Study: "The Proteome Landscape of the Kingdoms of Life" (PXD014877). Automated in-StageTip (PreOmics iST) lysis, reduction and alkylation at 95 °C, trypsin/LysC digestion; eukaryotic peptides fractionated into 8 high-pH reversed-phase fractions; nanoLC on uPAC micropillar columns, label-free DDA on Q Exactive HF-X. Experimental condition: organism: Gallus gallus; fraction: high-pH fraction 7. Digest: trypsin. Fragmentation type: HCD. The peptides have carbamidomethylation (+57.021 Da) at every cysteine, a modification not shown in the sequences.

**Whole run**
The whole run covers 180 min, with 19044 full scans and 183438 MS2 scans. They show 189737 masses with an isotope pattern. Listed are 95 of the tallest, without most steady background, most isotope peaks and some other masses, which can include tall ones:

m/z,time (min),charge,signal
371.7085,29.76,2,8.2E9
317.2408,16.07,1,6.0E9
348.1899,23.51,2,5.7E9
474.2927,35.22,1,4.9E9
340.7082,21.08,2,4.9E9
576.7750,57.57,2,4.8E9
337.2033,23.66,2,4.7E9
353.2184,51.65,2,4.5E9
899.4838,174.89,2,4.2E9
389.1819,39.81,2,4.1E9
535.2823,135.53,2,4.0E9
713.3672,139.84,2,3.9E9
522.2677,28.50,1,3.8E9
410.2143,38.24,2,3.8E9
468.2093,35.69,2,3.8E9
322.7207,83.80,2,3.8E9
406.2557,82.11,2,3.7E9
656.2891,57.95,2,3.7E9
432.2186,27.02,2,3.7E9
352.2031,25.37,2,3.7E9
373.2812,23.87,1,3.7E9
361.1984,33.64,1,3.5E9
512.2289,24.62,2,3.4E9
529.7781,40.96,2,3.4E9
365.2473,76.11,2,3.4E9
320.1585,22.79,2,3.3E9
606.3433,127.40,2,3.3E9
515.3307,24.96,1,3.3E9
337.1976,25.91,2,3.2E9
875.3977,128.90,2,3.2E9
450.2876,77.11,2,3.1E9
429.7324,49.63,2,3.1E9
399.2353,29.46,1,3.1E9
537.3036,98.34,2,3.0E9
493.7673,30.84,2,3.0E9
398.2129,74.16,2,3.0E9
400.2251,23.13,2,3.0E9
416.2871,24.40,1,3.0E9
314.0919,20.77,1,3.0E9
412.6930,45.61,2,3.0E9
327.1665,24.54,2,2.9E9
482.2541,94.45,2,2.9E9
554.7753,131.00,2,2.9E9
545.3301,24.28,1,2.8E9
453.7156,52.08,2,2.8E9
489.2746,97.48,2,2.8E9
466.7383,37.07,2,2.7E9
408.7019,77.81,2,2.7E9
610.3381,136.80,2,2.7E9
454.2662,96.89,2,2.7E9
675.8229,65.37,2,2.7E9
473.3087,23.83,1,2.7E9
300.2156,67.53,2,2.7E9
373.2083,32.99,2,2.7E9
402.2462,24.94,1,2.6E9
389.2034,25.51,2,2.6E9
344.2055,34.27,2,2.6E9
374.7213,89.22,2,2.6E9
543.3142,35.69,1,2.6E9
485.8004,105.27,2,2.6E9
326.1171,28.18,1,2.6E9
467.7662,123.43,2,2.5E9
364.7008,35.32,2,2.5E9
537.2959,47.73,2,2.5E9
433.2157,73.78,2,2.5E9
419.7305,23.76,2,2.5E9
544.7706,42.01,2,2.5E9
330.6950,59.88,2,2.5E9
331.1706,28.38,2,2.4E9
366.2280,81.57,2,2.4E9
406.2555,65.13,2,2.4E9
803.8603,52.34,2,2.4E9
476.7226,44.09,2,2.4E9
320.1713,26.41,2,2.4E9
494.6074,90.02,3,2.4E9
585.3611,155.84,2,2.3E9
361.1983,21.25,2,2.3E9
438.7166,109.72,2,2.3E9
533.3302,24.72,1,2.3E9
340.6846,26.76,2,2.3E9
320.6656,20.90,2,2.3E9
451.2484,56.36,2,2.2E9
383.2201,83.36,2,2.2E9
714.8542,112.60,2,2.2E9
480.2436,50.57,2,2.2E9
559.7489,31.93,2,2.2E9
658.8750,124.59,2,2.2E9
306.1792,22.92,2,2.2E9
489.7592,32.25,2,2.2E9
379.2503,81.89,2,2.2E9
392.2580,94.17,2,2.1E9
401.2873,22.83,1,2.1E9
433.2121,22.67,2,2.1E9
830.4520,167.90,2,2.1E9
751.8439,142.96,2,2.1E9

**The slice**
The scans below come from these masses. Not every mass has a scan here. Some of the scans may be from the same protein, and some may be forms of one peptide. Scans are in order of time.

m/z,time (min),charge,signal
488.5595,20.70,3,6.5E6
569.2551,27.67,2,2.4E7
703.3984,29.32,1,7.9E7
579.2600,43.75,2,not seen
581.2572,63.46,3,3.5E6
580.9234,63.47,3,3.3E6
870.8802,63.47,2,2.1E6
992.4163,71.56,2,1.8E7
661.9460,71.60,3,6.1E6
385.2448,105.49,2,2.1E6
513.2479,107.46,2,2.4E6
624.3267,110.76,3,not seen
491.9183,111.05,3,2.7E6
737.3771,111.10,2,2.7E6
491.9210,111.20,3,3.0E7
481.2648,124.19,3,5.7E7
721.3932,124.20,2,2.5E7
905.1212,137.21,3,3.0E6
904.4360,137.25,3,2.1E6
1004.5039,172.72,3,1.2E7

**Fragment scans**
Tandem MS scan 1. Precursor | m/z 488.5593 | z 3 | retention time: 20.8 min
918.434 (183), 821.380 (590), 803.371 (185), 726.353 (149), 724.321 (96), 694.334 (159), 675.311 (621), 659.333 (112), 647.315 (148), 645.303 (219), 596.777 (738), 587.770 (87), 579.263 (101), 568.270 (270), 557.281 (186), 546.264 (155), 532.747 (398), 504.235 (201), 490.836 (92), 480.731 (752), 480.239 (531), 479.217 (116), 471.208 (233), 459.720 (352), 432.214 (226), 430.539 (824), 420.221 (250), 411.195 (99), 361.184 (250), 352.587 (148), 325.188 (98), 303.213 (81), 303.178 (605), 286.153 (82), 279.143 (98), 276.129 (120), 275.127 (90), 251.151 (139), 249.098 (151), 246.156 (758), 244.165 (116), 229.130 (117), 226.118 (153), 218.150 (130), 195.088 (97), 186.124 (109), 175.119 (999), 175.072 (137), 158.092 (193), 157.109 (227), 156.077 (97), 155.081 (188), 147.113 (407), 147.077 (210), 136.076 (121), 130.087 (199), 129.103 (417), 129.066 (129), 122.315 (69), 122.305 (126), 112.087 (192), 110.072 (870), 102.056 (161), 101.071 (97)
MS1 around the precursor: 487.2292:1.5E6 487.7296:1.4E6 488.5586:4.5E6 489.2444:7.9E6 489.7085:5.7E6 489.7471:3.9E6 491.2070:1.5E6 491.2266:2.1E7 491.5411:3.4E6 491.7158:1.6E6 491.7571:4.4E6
Peak labels:
- 175.119: y1 +R
- 420.221: y4 +SAS
- 557.281: y5 +H
- 279.143: y5(2+)
- 694.334: y6 +H
- 504.235: y9(2+) +PSE
- 532.747: y10(2+) +G
- 568.270: y11(2+) +A
- 596.777: y12(2+) +G
- 645.303: y13(2+) +P
- 430.539: y13(3+)
- 175.072: b2 +SS
- 157.109: y1-18
- 158.092: y1-17
- 587.770: y12-18(2+)
- 147.077: a2
- 226.118: PGA internal
- 102.056: Imm-E
- 110.072: Imm-H
- 112.087: Imm-R-17
Best match: SSPGAGPSEHHSASR (prob. 99%)
Source protein: [histone H3]-dimethyl-L-lysine(36) demethylase (KDM2A, A0A1D5NW01)

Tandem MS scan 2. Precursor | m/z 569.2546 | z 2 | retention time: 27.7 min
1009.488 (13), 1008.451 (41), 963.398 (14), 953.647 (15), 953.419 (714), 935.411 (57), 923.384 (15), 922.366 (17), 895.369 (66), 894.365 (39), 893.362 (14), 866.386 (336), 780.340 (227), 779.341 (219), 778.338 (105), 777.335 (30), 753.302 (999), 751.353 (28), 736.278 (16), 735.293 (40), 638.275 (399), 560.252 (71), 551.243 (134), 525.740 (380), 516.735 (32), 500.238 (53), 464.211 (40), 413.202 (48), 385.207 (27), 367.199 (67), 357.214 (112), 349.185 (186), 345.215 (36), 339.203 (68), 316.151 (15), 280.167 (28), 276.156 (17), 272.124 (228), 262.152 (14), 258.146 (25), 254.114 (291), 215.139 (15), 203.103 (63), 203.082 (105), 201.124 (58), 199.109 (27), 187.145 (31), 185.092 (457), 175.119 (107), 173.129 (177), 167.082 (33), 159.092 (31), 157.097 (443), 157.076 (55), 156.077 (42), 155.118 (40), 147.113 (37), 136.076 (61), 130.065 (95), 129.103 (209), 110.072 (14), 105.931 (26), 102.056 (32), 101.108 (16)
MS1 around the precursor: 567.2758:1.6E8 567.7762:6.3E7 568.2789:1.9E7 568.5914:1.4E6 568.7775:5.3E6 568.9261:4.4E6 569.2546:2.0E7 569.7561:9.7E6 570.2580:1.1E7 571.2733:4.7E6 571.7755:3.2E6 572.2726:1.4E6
Peak labels:
- 175.119: y1 +R
- 262.152: y2 +S
- 349.185: y3 +S
- 464.211: y4 +D
- 551.243: y5 +S
- 638.275: y6 +S
- 753.302: y7 +D
- 866.386: y8 +I
- 953.419: y9 +S
- 525.740: y10(2+) +P
- 185.092: b2 +SP
- 272.124: b3 +S
- 385.207: b4 +I
- 500.238: b5 +D
- 963.398: b10
- 735.293: y7-18
- 736.278: y7-17
- 935.411: y9-18
- 516.735: y10-18(2+)
- 167.082: b2-18
- 254.114: b3-18
- 367.199: b4-18
- 157.097: a2
- 357.214: a4
- 560.252: prec-18(2+)
- 173.129: SI-28 internal
- 201.124: SI internal
- 316.151: SID internal
- 413.202: PSID internal
Best match: SPSIDSSDSSR (prob. 99%)
Source protein: [histone H3]-dimethyl-L-lysine(36) demethylase (KDM2A, A0A1D5NW01)

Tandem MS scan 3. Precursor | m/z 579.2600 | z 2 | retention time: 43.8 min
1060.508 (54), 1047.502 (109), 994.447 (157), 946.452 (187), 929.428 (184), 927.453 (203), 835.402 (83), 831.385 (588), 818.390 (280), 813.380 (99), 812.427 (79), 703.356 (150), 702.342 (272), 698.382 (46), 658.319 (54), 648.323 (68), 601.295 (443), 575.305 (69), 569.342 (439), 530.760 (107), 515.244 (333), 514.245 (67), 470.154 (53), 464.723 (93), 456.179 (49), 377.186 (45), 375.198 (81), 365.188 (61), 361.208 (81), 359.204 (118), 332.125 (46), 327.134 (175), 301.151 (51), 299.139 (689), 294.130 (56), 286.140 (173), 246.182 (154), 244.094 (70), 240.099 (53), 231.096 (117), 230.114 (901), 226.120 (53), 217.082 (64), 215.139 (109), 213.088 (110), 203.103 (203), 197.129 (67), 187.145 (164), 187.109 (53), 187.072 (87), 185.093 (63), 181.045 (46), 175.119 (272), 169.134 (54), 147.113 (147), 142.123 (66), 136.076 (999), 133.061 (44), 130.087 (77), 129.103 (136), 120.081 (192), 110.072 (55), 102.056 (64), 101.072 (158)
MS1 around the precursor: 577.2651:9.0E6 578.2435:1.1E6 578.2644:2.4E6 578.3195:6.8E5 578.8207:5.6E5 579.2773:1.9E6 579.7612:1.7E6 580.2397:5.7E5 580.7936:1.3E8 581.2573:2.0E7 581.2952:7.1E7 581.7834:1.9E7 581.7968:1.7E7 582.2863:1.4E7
Peak labels:
- 175.119: y1 +R
- 375.198: y3 +AE
- 601.295: y5 +PE
- 301.151: y5(2+)
- 702.342: y6 +T
- 831.385: y7 +E
- 994.447: y8 +Y
- 327.134: b2 +YY
- 456.179: b3 +E
- 813.380: y7-18
- 299.139: a2
- 102.056: Imm-E
- 136.076: Imm-Y
Best match: YYETPEAER (prob. 99%)
Source protein: [histone H3]-dimethyl-L-lysine(36) demethylase (KDM2A, A0A1D5NW01)

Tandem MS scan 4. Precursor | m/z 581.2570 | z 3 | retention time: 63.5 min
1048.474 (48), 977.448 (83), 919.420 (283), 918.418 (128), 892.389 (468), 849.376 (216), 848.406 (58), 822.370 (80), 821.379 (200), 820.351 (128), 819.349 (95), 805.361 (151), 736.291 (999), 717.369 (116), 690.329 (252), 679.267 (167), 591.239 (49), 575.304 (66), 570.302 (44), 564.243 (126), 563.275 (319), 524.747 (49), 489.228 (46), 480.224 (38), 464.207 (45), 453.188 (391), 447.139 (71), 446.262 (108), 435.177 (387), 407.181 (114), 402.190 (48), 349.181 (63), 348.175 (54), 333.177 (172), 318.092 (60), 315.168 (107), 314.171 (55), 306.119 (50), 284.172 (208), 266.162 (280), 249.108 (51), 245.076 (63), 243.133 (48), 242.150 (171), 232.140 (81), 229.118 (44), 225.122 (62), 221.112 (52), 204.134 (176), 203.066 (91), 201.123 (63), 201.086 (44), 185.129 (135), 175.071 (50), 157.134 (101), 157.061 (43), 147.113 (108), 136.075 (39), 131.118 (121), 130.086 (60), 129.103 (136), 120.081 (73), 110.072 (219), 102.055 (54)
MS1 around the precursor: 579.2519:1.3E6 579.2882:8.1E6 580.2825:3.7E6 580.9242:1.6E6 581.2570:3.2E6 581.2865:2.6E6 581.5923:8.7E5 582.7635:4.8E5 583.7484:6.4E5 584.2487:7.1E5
Peak labels:
- 147.113: y1 +K
- 204.134: y2 +G
- 333.177: y3 +E
- 446.262: y4 +I
- 575.304: y5 +E
- 690.329: y6 +D
- 805.361: y7 +D
- 892.389: y8 +S
- 564.243: b4
- 679.267: b5 +D
- 736.291: b6 +G
- 849.376: b7 +I
- 129.103: y1-18
- 130.086: y1-17
- 315.168: y3-18
- 821.379: a7
- 318.092: SDD internal
- 447.139: SDDE internal
- 102.055: Imm-E
- 136.075: Imm-Y
Best match: RYEDDGISDDEIEGK selected as M+1 (prob. 99%)
Source protein: [histone H3]-dimethyl-L-lysine(36) demethylase (KDM2A, A0A1D5NW01)

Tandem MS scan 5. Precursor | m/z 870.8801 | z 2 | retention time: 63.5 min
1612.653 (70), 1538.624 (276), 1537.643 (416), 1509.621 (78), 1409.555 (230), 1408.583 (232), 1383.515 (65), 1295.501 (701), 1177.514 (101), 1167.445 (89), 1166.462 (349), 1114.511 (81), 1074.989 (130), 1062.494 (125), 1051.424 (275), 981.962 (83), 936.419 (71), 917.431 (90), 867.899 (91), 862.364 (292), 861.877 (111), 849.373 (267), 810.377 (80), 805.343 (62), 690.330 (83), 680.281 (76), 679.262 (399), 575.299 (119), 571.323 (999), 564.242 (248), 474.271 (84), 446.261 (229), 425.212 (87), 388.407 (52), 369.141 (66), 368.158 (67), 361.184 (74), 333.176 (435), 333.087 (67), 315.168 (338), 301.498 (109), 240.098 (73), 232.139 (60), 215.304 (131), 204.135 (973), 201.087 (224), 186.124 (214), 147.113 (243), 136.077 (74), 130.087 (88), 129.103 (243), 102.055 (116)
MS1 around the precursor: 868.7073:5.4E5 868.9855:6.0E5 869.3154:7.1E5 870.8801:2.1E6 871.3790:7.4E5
Peak labels:
- 147.113: y1 +K
- 204.135: y2 +G
- 333.176: y3 +E
- 446.261: y4 +I
- 575.299: y5 +E
- 690.330: y6 +D
- 805.343: y7 +D
- 1062.494: y10 +GIS
- 1177.514: y11 +D
- 564.242: b4
- 679.262: b5 +D
- 849.373: b7 +GI
- 936.419: b8 +S
- 1051.424: b9 +D
- 1166.462: b10 +D
- 1295.501: b11 +E
- 1408.583: b12 +I
- 1537.643: b13 +E
- 129.103: y1-18
- 130.087: y1-17
- 186.124: y2-18
- 315.168: y3-18
- 861.877: prec-18(2+)
- 862.364: prec-17(2+)
- 102.055: Imm-E
- 136.077: Imm-Y
Best match: RYEDDGISDDEIEGK (prob. 99%)
Source protein: [histone H3]-dimethyl-L-lysine(36) demethylase (KDM2A, A0A1D5NW01)

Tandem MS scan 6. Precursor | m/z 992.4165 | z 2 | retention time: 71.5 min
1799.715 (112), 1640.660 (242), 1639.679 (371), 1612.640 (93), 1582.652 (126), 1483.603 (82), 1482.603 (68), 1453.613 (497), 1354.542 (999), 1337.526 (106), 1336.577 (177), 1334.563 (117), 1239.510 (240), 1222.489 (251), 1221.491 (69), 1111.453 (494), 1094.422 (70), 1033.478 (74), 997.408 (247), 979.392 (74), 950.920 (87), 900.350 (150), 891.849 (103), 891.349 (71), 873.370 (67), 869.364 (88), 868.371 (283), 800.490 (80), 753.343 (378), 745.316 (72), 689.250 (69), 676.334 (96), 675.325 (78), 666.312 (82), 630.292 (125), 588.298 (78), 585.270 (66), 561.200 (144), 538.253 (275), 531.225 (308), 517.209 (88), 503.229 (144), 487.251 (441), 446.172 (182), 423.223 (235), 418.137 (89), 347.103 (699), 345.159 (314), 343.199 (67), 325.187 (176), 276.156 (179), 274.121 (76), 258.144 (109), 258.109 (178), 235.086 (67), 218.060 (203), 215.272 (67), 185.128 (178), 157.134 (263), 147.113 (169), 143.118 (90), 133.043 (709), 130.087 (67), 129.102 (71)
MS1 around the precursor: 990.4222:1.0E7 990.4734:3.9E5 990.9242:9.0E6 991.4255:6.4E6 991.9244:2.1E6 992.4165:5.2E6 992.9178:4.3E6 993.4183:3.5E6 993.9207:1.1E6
Peak labels:
- 147.113: y1 +K
- 276.156: y2 +E
- 423.223: y3 +F
- 538.253: y4 +D
- 666.312: y5 +Q
- 753.343: y6 +S
- 868.371: y7 +D
- 997.408: y8 +E
- 1111.453: y9 +N
- 1239.510: y10 +Q
- 1354.542: y11 +D
- 1453.613: y12 +V
- 1582.652: y13 +E
- 1639.679: y14 +G
- 1799.715: y15 +C
- 900.350: y15(2+)
- 185.128: b2 +AL
- 345.159: b3 +C
- 531.225: b5 +GE
- 630.292: b6 +V
- 745.316: b7 +D
- 873.370: b8 +Q
- 129.102: y1-18
- 130.087: y1-17
- 258.144: y2-18
- 979.392: y8-18
- 1094.422: y9-17
- 1221.491: y10-18
- 1222.489: y10-17
- 1337.526: y11-17
- 891.349: y15-18(2+)
- 891.849: y15-17(2+)
- 157.134: a2
- 503.229: a5
- 218.060: CG internal
- 274.121: LC internal
- 347.103: CGE internal
- 446.172: CGEV internal
- 133.043: Imm-C(cam)
Best match: ALCGEVDQNEDSQDFEK (prob. 99%)
Source protein: [histone H3]-dimethyl-L-lysine(36) demethylase (KDM2A, A0A1D5NW01)

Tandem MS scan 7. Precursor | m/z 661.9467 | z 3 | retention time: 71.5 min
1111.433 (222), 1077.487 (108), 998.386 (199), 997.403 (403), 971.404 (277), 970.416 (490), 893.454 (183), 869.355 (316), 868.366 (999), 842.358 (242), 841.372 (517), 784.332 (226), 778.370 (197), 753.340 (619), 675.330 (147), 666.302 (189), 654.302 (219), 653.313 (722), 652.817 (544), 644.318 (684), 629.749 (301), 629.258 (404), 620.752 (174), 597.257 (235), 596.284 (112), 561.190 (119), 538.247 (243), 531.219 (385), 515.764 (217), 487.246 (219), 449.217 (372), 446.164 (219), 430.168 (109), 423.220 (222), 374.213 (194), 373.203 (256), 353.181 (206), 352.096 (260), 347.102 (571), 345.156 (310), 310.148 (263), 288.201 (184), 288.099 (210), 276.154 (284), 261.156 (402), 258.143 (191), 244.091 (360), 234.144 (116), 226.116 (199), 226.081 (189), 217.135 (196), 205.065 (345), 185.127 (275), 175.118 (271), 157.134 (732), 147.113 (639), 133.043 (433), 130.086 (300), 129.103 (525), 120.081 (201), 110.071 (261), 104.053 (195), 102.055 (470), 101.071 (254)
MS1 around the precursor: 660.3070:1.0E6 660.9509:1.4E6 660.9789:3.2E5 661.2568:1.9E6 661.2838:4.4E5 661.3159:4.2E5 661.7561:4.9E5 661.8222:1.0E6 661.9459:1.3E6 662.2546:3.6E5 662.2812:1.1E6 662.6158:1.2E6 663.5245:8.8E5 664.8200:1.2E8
The same neutral mass as scan 6, in a different charge state and at about the same time. Shared peaks include scan 6's y2, y3, y4, y5, y6, y7, y8 and y9.
Peak labels:
- 147.113: y1 +K
- 276.154: y2 +E
- 423.220: y3 +F
- 538.247: y4 +D
- 666.302: y5 +Q
- 753.340: y6 +S
- 868.366: y7 +D
- 997.403: y8 +E
- 1111.433: y9 +N
- 185.127: b2 +AL
- 345.156: b3 +C
- 531.219: b5 +GE
- 129.103: y1-18
- 130.086: y1-17
- 258.143: y2-18
- 157.134: a2
- 347.102: CGE internal
- 446.164: CGEV internal
- 101.071: Imm-Q
- 102.055: Imm-E
- 120.081: Imm-F
- 133.043: Imm-C(cam)
Best match: ALCGEVDQNEDSQDFEK (prob. 99%)
Source protein: [histone H3]-dimethyl-L-lysine(36) demethylase (KDM2A, A0A1D5NW01)

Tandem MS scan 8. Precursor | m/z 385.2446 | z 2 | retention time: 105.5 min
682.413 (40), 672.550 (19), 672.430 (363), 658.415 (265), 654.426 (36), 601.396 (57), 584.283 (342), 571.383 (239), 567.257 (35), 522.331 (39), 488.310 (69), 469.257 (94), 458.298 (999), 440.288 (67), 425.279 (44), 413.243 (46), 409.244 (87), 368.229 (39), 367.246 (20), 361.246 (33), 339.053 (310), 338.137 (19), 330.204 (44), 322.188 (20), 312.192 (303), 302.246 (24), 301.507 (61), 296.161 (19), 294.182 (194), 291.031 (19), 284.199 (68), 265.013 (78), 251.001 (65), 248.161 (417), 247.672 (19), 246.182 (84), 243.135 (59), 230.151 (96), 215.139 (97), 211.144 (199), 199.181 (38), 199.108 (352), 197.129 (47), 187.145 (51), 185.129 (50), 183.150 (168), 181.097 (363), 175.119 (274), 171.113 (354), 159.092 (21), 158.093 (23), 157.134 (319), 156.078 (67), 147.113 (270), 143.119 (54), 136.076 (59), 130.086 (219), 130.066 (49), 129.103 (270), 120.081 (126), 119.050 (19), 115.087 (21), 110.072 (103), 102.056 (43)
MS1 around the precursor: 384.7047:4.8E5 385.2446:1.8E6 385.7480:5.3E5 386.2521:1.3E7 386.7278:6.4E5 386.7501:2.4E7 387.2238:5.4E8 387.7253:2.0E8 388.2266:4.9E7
Peak labels:
- 147.113: y1 +K
- 248.161: y2 +T
- 361.246: y3 +I
- 458.298: y4 +P
- 571.383: y5 +I
- 672.430: y6 +T
- 199.108: b2 +PT
- 312.192: b3 +I
- 409.244: b4 +P
- 522.331: b5 +I
- 129.103: y1-18
- 130.086: y1-17
- 230.151: y2-18
- 440.288: y4-18
- 654.426: y6-18
- 181.097: b2-18
- 294.182: b3-18
- 171.113: a2
- 284.199: a3
- 183.150: IP-28 internal
- 187.145: TI-28 internal
- 197.129: TI-18 internal
- 211.144: IP internal
- 215.139: TI internal
- 425.279: TIPI internal
Best match: PTIPITK (prob. 90%) / PTLPLTK (prob. 10%)
Source protein: [histone H3]-dimethyl-L-lysine(36) demethylase (KDM2A, A0A1D5NW01) (or a close relative)

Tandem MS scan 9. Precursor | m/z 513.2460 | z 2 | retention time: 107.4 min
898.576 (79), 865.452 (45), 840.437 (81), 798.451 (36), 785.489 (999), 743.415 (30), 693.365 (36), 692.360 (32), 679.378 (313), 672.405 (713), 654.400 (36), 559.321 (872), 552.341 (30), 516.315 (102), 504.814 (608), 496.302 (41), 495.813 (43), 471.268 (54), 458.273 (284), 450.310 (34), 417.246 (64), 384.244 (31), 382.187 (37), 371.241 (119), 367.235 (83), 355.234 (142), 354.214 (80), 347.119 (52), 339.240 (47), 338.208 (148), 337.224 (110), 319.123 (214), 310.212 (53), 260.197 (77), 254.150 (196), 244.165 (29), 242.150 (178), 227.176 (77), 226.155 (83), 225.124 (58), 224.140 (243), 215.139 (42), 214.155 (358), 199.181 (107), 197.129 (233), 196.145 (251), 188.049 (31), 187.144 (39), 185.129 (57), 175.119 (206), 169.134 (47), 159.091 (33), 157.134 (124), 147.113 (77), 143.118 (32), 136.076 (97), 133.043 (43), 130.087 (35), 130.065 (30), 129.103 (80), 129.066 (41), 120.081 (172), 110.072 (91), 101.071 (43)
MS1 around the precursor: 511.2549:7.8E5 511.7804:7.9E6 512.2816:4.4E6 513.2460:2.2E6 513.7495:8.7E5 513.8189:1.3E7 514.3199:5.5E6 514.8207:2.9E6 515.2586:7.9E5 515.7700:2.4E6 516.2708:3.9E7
Peak labels:
- 175.119: y1 +R
- 417.246: y3 +LE
- 516.315: y4 +V
- 679.378: y5 +Y
- 865.452: y6 +W
- 347.119: b2 +CW
- 133.043: a1
- 319.123: a2
- 136.076: Imm-Y
- 159.091: Imm-W
Best match: CWYVLER (prob. 85%) / another sequence or form (prob. 15%)
Source protein: [histone H3]-dimethyl-L-lysine(36) demethylase (KDM2A, A0A1D5NW01) (or a close relative)

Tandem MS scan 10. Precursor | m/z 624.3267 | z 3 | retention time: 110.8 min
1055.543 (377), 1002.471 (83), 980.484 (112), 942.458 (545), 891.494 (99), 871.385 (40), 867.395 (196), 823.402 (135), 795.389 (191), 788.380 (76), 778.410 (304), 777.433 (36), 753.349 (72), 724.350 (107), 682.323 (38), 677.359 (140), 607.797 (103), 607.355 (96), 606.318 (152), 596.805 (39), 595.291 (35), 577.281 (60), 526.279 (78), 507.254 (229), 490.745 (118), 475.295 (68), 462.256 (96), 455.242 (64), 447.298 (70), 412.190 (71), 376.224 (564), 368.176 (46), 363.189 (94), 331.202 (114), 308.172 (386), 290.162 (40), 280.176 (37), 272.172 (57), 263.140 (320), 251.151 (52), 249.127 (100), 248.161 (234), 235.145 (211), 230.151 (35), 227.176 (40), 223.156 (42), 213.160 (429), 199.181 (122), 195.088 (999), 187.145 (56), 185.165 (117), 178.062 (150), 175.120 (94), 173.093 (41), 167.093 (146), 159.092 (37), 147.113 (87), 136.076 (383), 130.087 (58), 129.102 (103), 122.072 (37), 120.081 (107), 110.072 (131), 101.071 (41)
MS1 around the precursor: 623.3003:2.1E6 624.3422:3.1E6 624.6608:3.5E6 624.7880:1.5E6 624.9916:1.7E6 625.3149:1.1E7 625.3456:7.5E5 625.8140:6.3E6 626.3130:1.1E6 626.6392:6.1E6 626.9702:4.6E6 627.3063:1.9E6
Peak labels:
- 175.120: y1 +R
- 507.254: y5
- 606.318: y6 +V
- 677.359: y7 +A
- 778.410: y8 +T
- 891.494: y9 +L
- 251.151: b2 +HL
- 595.291: b5 +TDQ
- 682.323: b6 +S
- 753.349: b7 +A
- 867.395: b8 +N
- 980.484: b9 +L
- 490.745: b9(2+)
- 577.281: b5-18
- 368.176: b7-18(2+)
- 223.156: a2
- 101.071: Imm-Q
- 110.072: Imm-H
Best match: HLTDQSANLLTAVGSSTR (prob. 99%)
Source protein: [histone H3]-dimethyl-L-lysine(36) demethylase (KDM2A, A0A1D5NW01)

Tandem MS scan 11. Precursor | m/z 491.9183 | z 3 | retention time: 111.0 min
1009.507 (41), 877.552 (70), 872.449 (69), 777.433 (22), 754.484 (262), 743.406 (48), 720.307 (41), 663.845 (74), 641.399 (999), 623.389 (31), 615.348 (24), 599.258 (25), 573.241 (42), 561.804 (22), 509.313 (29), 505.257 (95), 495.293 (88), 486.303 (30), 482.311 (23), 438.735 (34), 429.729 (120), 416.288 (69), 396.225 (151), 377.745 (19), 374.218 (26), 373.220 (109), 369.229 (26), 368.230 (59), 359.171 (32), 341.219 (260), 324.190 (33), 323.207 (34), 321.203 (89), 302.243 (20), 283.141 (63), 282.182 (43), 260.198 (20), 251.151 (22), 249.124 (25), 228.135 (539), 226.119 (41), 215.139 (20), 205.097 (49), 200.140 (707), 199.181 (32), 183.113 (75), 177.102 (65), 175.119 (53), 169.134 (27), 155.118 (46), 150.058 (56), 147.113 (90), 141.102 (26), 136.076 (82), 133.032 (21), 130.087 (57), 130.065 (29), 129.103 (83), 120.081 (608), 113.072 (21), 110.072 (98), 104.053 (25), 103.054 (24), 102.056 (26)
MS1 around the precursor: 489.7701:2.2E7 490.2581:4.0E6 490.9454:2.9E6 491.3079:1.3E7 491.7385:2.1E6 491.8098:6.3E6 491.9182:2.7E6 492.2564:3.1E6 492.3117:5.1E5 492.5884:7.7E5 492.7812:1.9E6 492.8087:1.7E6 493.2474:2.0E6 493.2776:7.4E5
Peak labels:
- 175.119: y1 +R
- 373.220: y3 +PT
- 486.303: y4 +L
- 615.348: y5 +E
- 743.406: y6 +Q
- 872.449: y7 +E
- 1009.507: y8 +H
- 505.257: y8(2+)
- 561.804: y9(2+) +L
- 663.845: y11(2+) +GF
- 205.097: b2 +FG
- 177.102: a2
- 102.056: Imm-E
- 110.072: Imm-H
- 120.081: Imm-F
Best match: FGFLHEQELPTR (prob. 90%)
Source protein: USP6 N-terminal-like protein (LOC423110, A0A8V1A3N2)

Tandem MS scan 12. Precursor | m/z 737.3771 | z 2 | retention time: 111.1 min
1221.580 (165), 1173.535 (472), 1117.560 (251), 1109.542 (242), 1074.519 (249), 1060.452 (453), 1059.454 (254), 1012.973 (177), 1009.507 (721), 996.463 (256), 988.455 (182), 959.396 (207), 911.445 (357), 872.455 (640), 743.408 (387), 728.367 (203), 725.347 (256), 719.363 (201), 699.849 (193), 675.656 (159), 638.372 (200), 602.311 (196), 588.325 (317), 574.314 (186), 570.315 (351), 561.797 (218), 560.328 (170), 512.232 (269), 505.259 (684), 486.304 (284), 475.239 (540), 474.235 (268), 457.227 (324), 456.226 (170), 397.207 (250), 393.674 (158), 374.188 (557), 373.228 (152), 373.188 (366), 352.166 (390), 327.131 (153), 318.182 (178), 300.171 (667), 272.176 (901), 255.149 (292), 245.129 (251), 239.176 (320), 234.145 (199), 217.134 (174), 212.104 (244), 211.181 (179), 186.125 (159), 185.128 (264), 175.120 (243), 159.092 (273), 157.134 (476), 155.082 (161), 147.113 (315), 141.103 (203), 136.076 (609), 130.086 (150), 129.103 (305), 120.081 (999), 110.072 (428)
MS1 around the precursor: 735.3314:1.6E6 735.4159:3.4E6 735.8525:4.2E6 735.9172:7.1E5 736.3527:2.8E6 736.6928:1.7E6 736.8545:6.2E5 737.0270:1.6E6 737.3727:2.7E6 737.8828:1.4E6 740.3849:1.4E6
The same neutral mass as scan 11, in a different charge state and at about the same time. Recurring here: scan 11's y1, y4, y6, y7, y8, y8(2+) and y9(2+).
Peak labels:
- 175.120: y1 +R
- 486.304: y4 +LPT
- 743.408: y6 +QE
- 872.455: y7 +E
- 1009.507: y8 +H
- 505.259: y8(2+)
- 561.797: y9(2+) +L
- 352.166: b3 +FGF
- 602.311: b5 +LH
- 988.455: b8 +EQE
- 574.314: a5
- 728.367: prec-18(2+)
- 318.182: GFL internal
- 110.072: Imm-H
- 120.081: Imm-F
Best match: FGFLHEQELPTR (prob. 99%)
Source protein: USP6 N-terminal-like protein (LOC423110, A0A8V1A3N2)

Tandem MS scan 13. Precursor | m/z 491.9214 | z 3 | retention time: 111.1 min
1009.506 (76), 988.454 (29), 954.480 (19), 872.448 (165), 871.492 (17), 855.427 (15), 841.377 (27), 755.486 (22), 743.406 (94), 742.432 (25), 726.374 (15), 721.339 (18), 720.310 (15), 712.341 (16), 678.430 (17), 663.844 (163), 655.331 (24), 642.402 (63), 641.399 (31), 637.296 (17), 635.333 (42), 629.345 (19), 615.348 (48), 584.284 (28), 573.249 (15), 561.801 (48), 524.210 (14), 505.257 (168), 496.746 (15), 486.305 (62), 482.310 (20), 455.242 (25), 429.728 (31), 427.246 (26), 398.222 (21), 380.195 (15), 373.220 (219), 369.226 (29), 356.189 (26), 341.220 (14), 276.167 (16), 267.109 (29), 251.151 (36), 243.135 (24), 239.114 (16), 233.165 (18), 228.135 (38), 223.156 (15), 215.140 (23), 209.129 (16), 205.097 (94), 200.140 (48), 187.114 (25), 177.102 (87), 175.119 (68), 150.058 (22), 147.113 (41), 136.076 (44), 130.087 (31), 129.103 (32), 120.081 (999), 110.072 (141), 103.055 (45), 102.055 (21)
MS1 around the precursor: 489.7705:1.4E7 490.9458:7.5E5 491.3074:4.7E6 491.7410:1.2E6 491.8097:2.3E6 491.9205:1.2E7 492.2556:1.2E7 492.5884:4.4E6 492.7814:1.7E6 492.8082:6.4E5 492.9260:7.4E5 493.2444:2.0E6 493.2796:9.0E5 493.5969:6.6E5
Same neutral mass as scan 12, in a different charge state and at about the same time. Shared peaks include scan 12's b8, y1, y4, y6, y7, y8, y8(2+) and y9(2+).
Peak labels:
- 175.119: y1 +R
- 276.167: y2 +T
- 373.220: y3 +P
- 187.114: y3(2+)
- 486.305: y4 +L
- 615.348: y5 +E
- 743.406: y6 +Q
- 872.448: y7 +E
- 1009.506: y8 +H
- 505.257: y8(2+)
- 561.801: y9(2+) +L
- 635.333: y10(2+) +F
- 663.844: y11(2+) +G
- 205.097: b2 +FG
- 988.454: b8
- 726.374: y6-17
- 855.427: y7-17
- 496.746: y8-17(2+)
- 655.331: y11-17(2+)
- 177.102: a2
- 223.156: LH-28 internal
- 239.114: HE-28 internal
- 251.151: LH internal
- 267.109: HE internal
- 380.195: LHE internal
- 398.222: FLH internal
- 455.242: GFLH internal
- 524.210: HEQE internal
- 102.055: Imm-E
- 110.072: Imm-H
- 120.081: Imm-F
Best match: FGFLHEQELPTR (prob. 99%)
Source protein: USP6 N-terminal-like protein (LOC423110, A0A8V1A3N2)
Another precursor seems to contribute: IELM(ox)LPPR [z=2] - b2 243.135, y3 369.226, y4 482.310, y5 629.345, y6 742.432

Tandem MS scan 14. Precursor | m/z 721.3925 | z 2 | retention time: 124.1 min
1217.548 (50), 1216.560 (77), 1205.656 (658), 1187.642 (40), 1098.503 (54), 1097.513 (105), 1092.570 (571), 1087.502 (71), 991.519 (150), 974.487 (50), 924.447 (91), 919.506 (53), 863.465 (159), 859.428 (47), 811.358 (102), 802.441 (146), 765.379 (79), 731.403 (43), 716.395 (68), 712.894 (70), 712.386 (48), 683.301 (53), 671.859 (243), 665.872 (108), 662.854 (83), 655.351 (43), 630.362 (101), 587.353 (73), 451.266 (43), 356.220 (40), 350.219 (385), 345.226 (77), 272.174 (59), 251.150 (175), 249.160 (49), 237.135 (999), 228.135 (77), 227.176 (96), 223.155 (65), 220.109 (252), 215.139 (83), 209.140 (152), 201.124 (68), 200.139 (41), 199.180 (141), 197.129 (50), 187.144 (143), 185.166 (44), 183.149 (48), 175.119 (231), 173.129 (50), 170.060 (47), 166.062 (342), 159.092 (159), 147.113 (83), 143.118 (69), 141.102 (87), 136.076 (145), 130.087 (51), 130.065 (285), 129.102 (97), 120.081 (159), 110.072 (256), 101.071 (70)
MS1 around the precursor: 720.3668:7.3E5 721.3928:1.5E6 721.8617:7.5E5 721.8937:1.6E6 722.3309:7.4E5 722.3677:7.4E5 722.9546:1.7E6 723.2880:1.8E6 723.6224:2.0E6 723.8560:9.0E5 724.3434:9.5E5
Peak labels:
- 175.119: y1 +R
- 345.226: y3 +GL
- 587.353: y5 +LE
- 716.395: y6 +E
- 863.465: y7 +F
- 991.519: y8 +Q
- 1092.570: y9 +T
- 1205.656: y10 +L
- 671.859: y11(2+) +H
- 237.135: b2 +VH
- 350.219: b3 +L
- 451.266: b4 +T
- 974.487: y8-17
- 1187.642: y10-18
- 662.854: y11-18(2+)
- 209.140: a2
- 712.386: prec-18(2+)
- 187.144: LT-28 internal
- 197.129: LT-18 internal
- 215.139: LT internal
- 223.155: HL-28 internal
- 251.150: HL internal
- 101.071: Imm-Q
- 110.072: Imm-H
- 120.081: Imm-F
- 712.894: prec-18(2+) 13C
Best match: VHLTQFELEGLR (prob. 99%)
Source protein: [histone H3]-dimethyl-L-lysine(36) demethylase (KDM2A, A0A1D5NW01)

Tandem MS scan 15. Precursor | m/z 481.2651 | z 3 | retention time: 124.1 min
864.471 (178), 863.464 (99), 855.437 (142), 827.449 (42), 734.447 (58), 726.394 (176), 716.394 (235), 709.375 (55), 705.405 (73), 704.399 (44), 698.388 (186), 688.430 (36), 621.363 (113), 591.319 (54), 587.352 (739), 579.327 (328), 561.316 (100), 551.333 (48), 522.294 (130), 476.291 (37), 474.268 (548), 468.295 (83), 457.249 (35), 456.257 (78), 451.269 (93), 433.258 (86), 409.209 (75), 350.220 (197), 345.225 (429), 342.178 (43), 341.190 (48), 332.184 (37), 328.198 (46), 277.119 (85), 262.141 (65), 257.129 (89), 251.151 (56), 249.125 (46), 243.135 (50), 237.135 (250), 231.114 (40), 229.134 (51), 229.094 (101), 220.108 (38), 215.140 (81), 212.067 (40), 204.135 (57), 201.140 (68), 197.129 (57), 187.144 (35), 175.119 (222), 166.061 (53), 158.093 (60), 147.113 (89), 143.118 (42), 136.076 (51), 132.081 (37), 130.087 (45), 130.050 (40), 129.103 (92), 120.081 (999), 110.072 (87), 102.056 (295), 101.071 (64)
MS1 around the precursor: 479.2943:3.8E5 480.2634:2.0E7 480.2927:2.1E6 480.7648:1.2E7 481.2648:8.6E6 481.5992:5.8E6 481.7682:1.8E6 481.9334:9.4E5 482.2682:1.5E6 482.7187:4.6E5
The same neutral mass as scan 14, in a different charge state and at about the same time. Shared peaks include that scan's b2, b3, b4, y1, y3, y5, y6 and y7.
Peak labels:
- 175.119: y1 +R
- 345.225: y3 +GL
- 474.268: y4 +E
- 587.352: y5 +L
- 716.394: y6 +E
- 863.464: y7 +F
- 237.135: b2 +VH
- 350.220: b3 +L
- 451.269: b4 +T
- 579.327: b5 +Q
- 726.394: b6 +F
- 855.437: b7 +E
- 158.093: y1-17
- 328.198: y3-17
- 456.257: y4-18
- 698.388: y6-18
- 433.258: b4-18
- 561.316: b5-18
- 709.375: b6-17
- 551.333: a5
- 187.144: LT-28 internal
- 197.129: LT-18 internal
- 215.140: LT internal
- 243.135: EL internal
- 249.125: FE-28 internal
- 251.151: HL internal
- 277.119: FE internal
- 101.071: Imm-Q
- 102.056: Imm-E
- 110.072: Imm-H
- 120.081: Imm-F
Best match: VHLTQFELEGLR (prob. 99%)
Source protein: [histone H3]-dimethyl-L-lysine(36) demethylase (KDM2A, A0A1D5NW01)

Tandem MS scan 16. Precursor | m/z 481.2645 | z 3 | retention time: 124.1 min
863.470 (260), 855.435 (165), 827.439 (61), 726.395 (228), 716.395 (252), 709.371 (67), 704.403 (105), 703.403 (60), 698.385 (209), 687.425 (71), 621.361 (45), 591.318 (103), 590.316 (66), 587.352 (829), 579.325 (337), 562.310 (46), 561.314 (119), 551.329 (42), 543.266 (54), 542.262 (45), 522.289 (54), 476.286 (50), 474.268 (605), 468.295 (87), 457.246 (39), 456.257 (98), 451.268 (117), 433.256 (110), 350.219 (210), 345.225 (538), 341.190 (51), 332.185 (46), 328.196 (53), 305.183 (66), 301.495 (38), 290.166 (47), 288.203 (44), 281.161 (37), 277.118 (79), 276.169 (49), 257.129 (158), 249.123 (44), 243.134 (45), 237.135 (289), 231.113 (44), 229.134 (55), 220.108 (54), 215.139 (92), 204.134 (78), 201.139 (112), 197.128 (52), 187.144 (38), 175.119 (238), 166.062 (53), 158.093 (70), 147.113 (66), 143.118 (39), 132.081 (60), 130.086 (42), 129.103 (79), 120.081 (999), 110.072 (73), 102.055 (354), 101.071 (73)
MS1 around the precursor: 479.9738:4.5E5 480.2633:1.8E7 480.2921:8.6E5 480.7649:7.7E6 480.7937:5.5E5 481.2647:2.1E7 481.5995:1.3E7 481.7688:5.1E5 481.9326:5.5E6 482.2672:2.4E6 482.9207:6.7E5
The same neutral mass as scan 14, in a different charge state and at about the same time. Shared peaks include that scan's b2, b3, b4, y1, y3, y5, y6 and y7.
Peak labels:
- 175.119: y1 +R
- 288.203: y2 +L
- 345.225: y3 +G
- 474.268: y4 +E
- 587.352: y5 +L
- 716.395: y6 +E
- 863.470: y7 +F
- 237.135: b2 +VH
- 350.219: b3 +L
- 451.268: b4 +T
- 579.325: b5 +Q
- 290.166: b5(2+)
- 726.395: b6 +F
- 855.435: b7 +E
- 158.093: y1-17
- 328.196: y3-17
- 456.257: y4-18
- 457.246: y4-17
- 698.385: y6-18
- 433.256: b4-18
- 561.314: b5-18
- 281.161: b5-18(2+)
- 709.371: b6-17
- 551.329: a5
- 827.439: a7
- 187.144: LT-28 internal
- 197.128: LT-18 internal
- 215.139: LT internal
- 243.134: EL internal
- 249.123: FE-28 internal
- 277.118: FE internal
- 101.071: Imm-Q
- 102.055: Imm-E
- 110.072: Imm-H
- 120.081: Imm-F
Best match: VHLTQFELEGLR (prob. 99%)
Source protein: [histone H3]-dimethyl-L-lysine(36) demethylase (KDM2A, A0A1D5NW01)

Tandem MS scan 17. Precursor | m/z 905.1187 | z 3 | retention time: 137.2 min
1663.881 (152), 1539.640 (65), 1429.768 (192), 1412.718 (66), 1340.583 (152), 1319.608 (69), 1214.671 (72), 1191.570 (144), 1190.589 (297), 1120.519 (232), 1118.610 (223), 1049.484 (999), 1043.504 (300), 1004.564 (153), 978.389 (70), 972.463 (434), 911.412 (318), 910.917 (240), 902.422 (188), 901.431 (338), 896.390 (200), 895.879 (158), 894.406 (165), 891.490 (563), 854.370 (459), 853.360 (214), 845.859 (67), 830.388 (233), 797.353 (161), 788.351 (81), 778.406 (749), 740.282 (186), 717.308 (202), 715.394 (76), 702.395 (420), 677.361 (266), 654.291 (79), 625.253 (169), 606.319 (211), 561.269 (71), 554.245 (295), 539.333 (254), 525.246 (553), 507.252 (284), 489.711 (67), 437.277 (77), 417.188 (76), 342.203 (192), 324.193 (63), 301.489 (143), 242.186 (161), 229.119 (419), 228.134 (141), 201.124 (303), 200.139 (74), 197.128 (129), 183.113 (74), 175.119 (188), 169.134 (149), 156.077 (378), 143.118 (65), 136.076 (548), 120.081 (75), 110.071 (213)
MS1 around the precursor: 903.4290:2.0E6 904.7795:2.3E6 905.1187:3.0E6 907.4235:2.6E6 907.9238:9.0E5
Peak labels:
- 175.119: y1 +R
- 507.252: y5
- 606.319: y6 +V
- 677.361: y7 +A
- 778.406: y8 +T
- 891.490: y9 +L
- 1004.564: y10 +L
- 1118.610: y11 +N
- 229.119: b2 +LD
- 342.203: b3 +L
- 489.711: b8(2+)
- 654.291: b11(2+) +LTD
- 797.353: b14(2+) +QSA
- 854.370: b15(2+) +N
- 910.917: b16(2+) +L
- 324.193: b3-18
- 788.351: b14-18(2+)
- 845.859: b15-17(2+)
- 201.124: a2
- 228.134: AVG internal
- 110.071: Imm-H
- 911.412: b16(2+) 13C
Best match: LDLSHCN(deam)HLTDQSANLLTAVGSSTR selected as M+2 (prob. 90%)
Source protein: [histone H3]-dimethyl-L-lysine(36) demethylase (KDM2A, A0A1D5NW01)

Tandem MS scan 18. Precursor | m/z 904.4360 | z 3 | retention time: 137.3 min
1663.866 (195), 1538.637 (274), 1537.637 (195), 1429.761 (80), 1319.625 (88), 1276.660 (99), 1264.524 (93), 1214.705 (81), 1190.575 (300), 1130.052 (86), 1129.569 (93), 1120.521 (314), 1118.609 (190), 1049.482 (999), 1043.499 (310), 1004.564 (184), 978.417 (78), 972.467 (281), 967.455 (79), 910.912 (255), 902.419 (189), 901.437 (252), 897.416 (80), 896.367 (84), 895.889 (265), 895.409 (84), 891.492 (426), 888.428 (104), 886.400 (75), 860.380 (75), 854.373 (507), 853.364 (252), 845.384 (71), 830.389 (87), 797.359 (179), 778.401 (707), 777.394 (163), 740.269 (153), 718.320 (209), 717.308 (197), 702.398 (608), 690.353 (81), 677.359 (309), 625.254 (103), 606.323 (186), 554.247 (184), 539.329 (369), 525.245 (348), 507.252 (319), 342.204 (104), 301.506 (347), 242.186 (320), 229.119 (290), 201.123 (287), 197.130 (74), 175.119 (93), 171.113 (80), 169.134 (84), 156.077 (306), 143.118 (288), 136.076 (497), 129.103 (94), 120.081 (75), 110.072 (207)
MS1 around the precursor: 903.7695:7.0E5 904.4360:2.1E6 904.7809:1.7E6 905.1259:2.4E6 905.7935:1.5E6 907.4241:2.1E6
Against scan 10, the neutral mass is about 840.33 Da heavier. Shared peaks include that scan's y1, y5, y6, y7, y8 and y9. Shifted by that mass, divided by the ion's charge: scan 10's b9(2+) to 910.912 (b16(2+) here).
Peak labels:
- 175.119: y1 +R
- 507.252: y5
- 606.323: y6 +V
- 677.359: y7 +A
- 778.401: y8 +T
- 891.492: y9 +L
- 1004.564: y10 +L
- 1118.609: y11 +N
- 229.119: b2 +LD
- 342.204: b3 +L
- 978.417: b8
- 718.320: b12(2+)
- 797.359: b14(2+) +SA
- 854.373: b15(2+) +N
- 910.912: b16(2+) +L
- 967.455: b17(2+) +L
- 845.384: b15-18(2+)
- 902.419: b16-17(2+)
- 201.123: a2
- 110.072: Imm-H
Best match: LDLSHCN(deam)HLTDQSANLLTAVGSSTR (prob. 90%)
Source protein: [histone H3]-dimethyl-L-lysine(36) demethylase (KDM2A, A0A1D5NW01)

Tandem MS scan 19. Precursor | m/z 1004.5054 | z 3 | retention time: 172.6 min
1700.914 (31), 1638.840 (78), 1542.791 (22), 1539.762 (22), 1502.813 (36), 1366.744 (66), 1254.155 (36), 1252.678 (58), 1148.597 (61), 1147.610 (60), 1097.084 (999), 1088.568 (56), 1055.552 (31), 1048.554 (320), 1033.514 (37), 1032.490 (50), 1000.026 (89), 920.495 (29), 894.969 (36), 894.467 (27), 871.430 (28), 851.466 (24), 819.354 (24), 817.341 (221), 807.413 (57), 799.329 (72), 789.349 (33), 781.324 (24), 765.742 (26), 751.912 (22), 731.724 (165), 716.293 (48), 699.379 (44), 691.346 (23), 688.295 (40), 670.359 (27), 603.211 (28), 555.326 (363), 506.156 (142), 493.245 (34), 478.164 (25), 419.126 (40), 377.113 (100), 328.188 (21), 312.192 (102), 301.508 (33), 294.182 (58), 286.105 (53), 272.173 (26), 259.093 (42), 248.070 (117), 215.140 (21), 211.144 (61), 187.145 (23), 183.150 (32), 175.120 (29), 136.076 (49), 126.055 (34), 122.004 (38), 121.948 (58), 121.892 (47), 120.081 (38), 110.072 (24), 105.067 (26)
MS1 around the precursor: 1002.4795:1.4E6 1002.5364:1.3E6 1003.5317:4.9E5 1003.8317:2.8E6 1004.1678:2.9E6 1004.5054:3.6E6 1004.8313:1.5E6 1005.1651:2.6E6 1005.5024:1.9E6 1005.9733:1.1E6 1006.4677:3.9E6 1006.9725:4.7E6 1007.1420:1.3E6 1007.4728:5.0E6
Peak labels:
- 175.120: y1 +R
- 272.173: y2 +P
- 555.326: y5 +PVS
- 670.359: y6 +D
- 807.413: y7 +H
- 920.495: y8 +I
- 1502.813: y13
- 751.912: y13(2+)
- 1700.914: y15 +PT
- 1000.026: y18(2+) +PNS
- 1048.554: y19(2+) +P
- 1097.084: y20(2+) +P
- 1147.610: y21(2+) +T
- 1252.678: y23(2+) +PL
- 248.070: b2 +SC
- 377.113: b3 +E
- 506.156: b4 +E
- 603.211: b5 +P
- 716.293: b6 +L
- 817.341: b7 +T
- 1088.568: y20-17(2+)
- 799.329: b7-18
- 478.164: a4
- 688.295: a6
- 789.349: a7
- 183.150: PL-28 internal
- 187.145: LT-28 internal
- 211.144: PL internal
- 215.140: LT internal
- 259.093: EE internal
- 294.182: PLT-18 internal
- 312.192: PLT internal
- 419.126: CEE internal
- 493.245: PPPNS internal
- 110.072: Imm-H
Best match: SCEEPLTPPPNSPTPMLQLIHDPVSPR selected as M+2 (prob. 99%)
Source protein: [histone H3]-dimethyl-L-lysine(36) demethylase (KDM2A, A0A1D5NW01)

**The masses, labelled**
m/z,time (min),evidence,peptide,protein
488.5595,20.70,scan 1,SSPGAGPSEHHSASR,KDM2A
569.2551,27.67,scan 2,SPSIDSSDSSR,KDM2A
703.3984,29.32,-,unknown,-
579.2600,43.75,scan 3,YYETPEAER,KDM2A
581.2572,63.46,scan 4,RYEDDGISDDEIEGK selected as M+1,KDM2A
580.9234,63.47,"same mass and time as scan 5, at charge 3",RYEDDGISDDEIEGK,KDM2A
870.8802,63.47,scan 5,RYEDDGISDDEIEGK,KDM2A
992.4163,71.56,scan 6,ALCGEVDQNEDSQDFEK,KDM2A
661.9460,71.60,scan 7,ALCGEVDQNEDSQDFEK,KDM2A
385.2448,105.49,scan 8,PTIPITK,KDM2A (or a close relative)
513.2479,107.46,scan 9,CWYVLER,KDM2A (or a close relative)
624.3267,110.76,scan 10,HLTDQSANLLTAVGSSTR,KDM2A
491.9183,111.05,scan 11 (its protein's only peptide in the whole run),FGFLHEQELPTR,USP6 N-terminal-like protein (A0A8V1A3N2) (rests on one peptide)
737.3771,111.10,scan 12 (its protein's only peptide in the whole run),FGFLHEQELPTR,USP6 N-terminal-like protein (A0A8V1A3N2) (rests on one peptide)
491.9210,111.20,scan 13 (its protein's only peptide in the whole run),FGFLHEQELPTR,USP6 N-terminal-like protein (A0A8V1A3N2) (rests on one peptide)
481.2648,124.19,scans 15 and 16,VHLTQFELEGLR,KDM2A
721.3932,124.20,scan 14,VHLTQFELEGLR,KDM2A
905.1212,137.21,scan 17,LDLSHCN(deam)HLTDQSANLLTAVGSSTR selected as M+2,KDM2A
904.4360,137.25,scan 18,LDLSHCN(deam)HLTDQSANLLTAVGSSTR,KDM2A
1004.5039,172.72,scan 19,SCEEPLTPPPNSPTPMLQLIHDPVSPR selected as M+2,KDM2A

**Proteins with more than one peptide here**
- Scans 1, 2, 3, 4, 5, 6, 7, 8, 9, 10, 14, 15, 16, 17, 18 and 19: 11 peptides of [histone H3]-dimethyl-L-lysine(36) demethylase (KDM2A, A0A1D5NW01). These scans cover residues 58-72, 166-174, 370-376, 464-474, 495-506, 577-583, 664-680, 817-843, 849-863 and 1179-1203 of its 1272 residues. 2 of the peptides could also come from a close relative.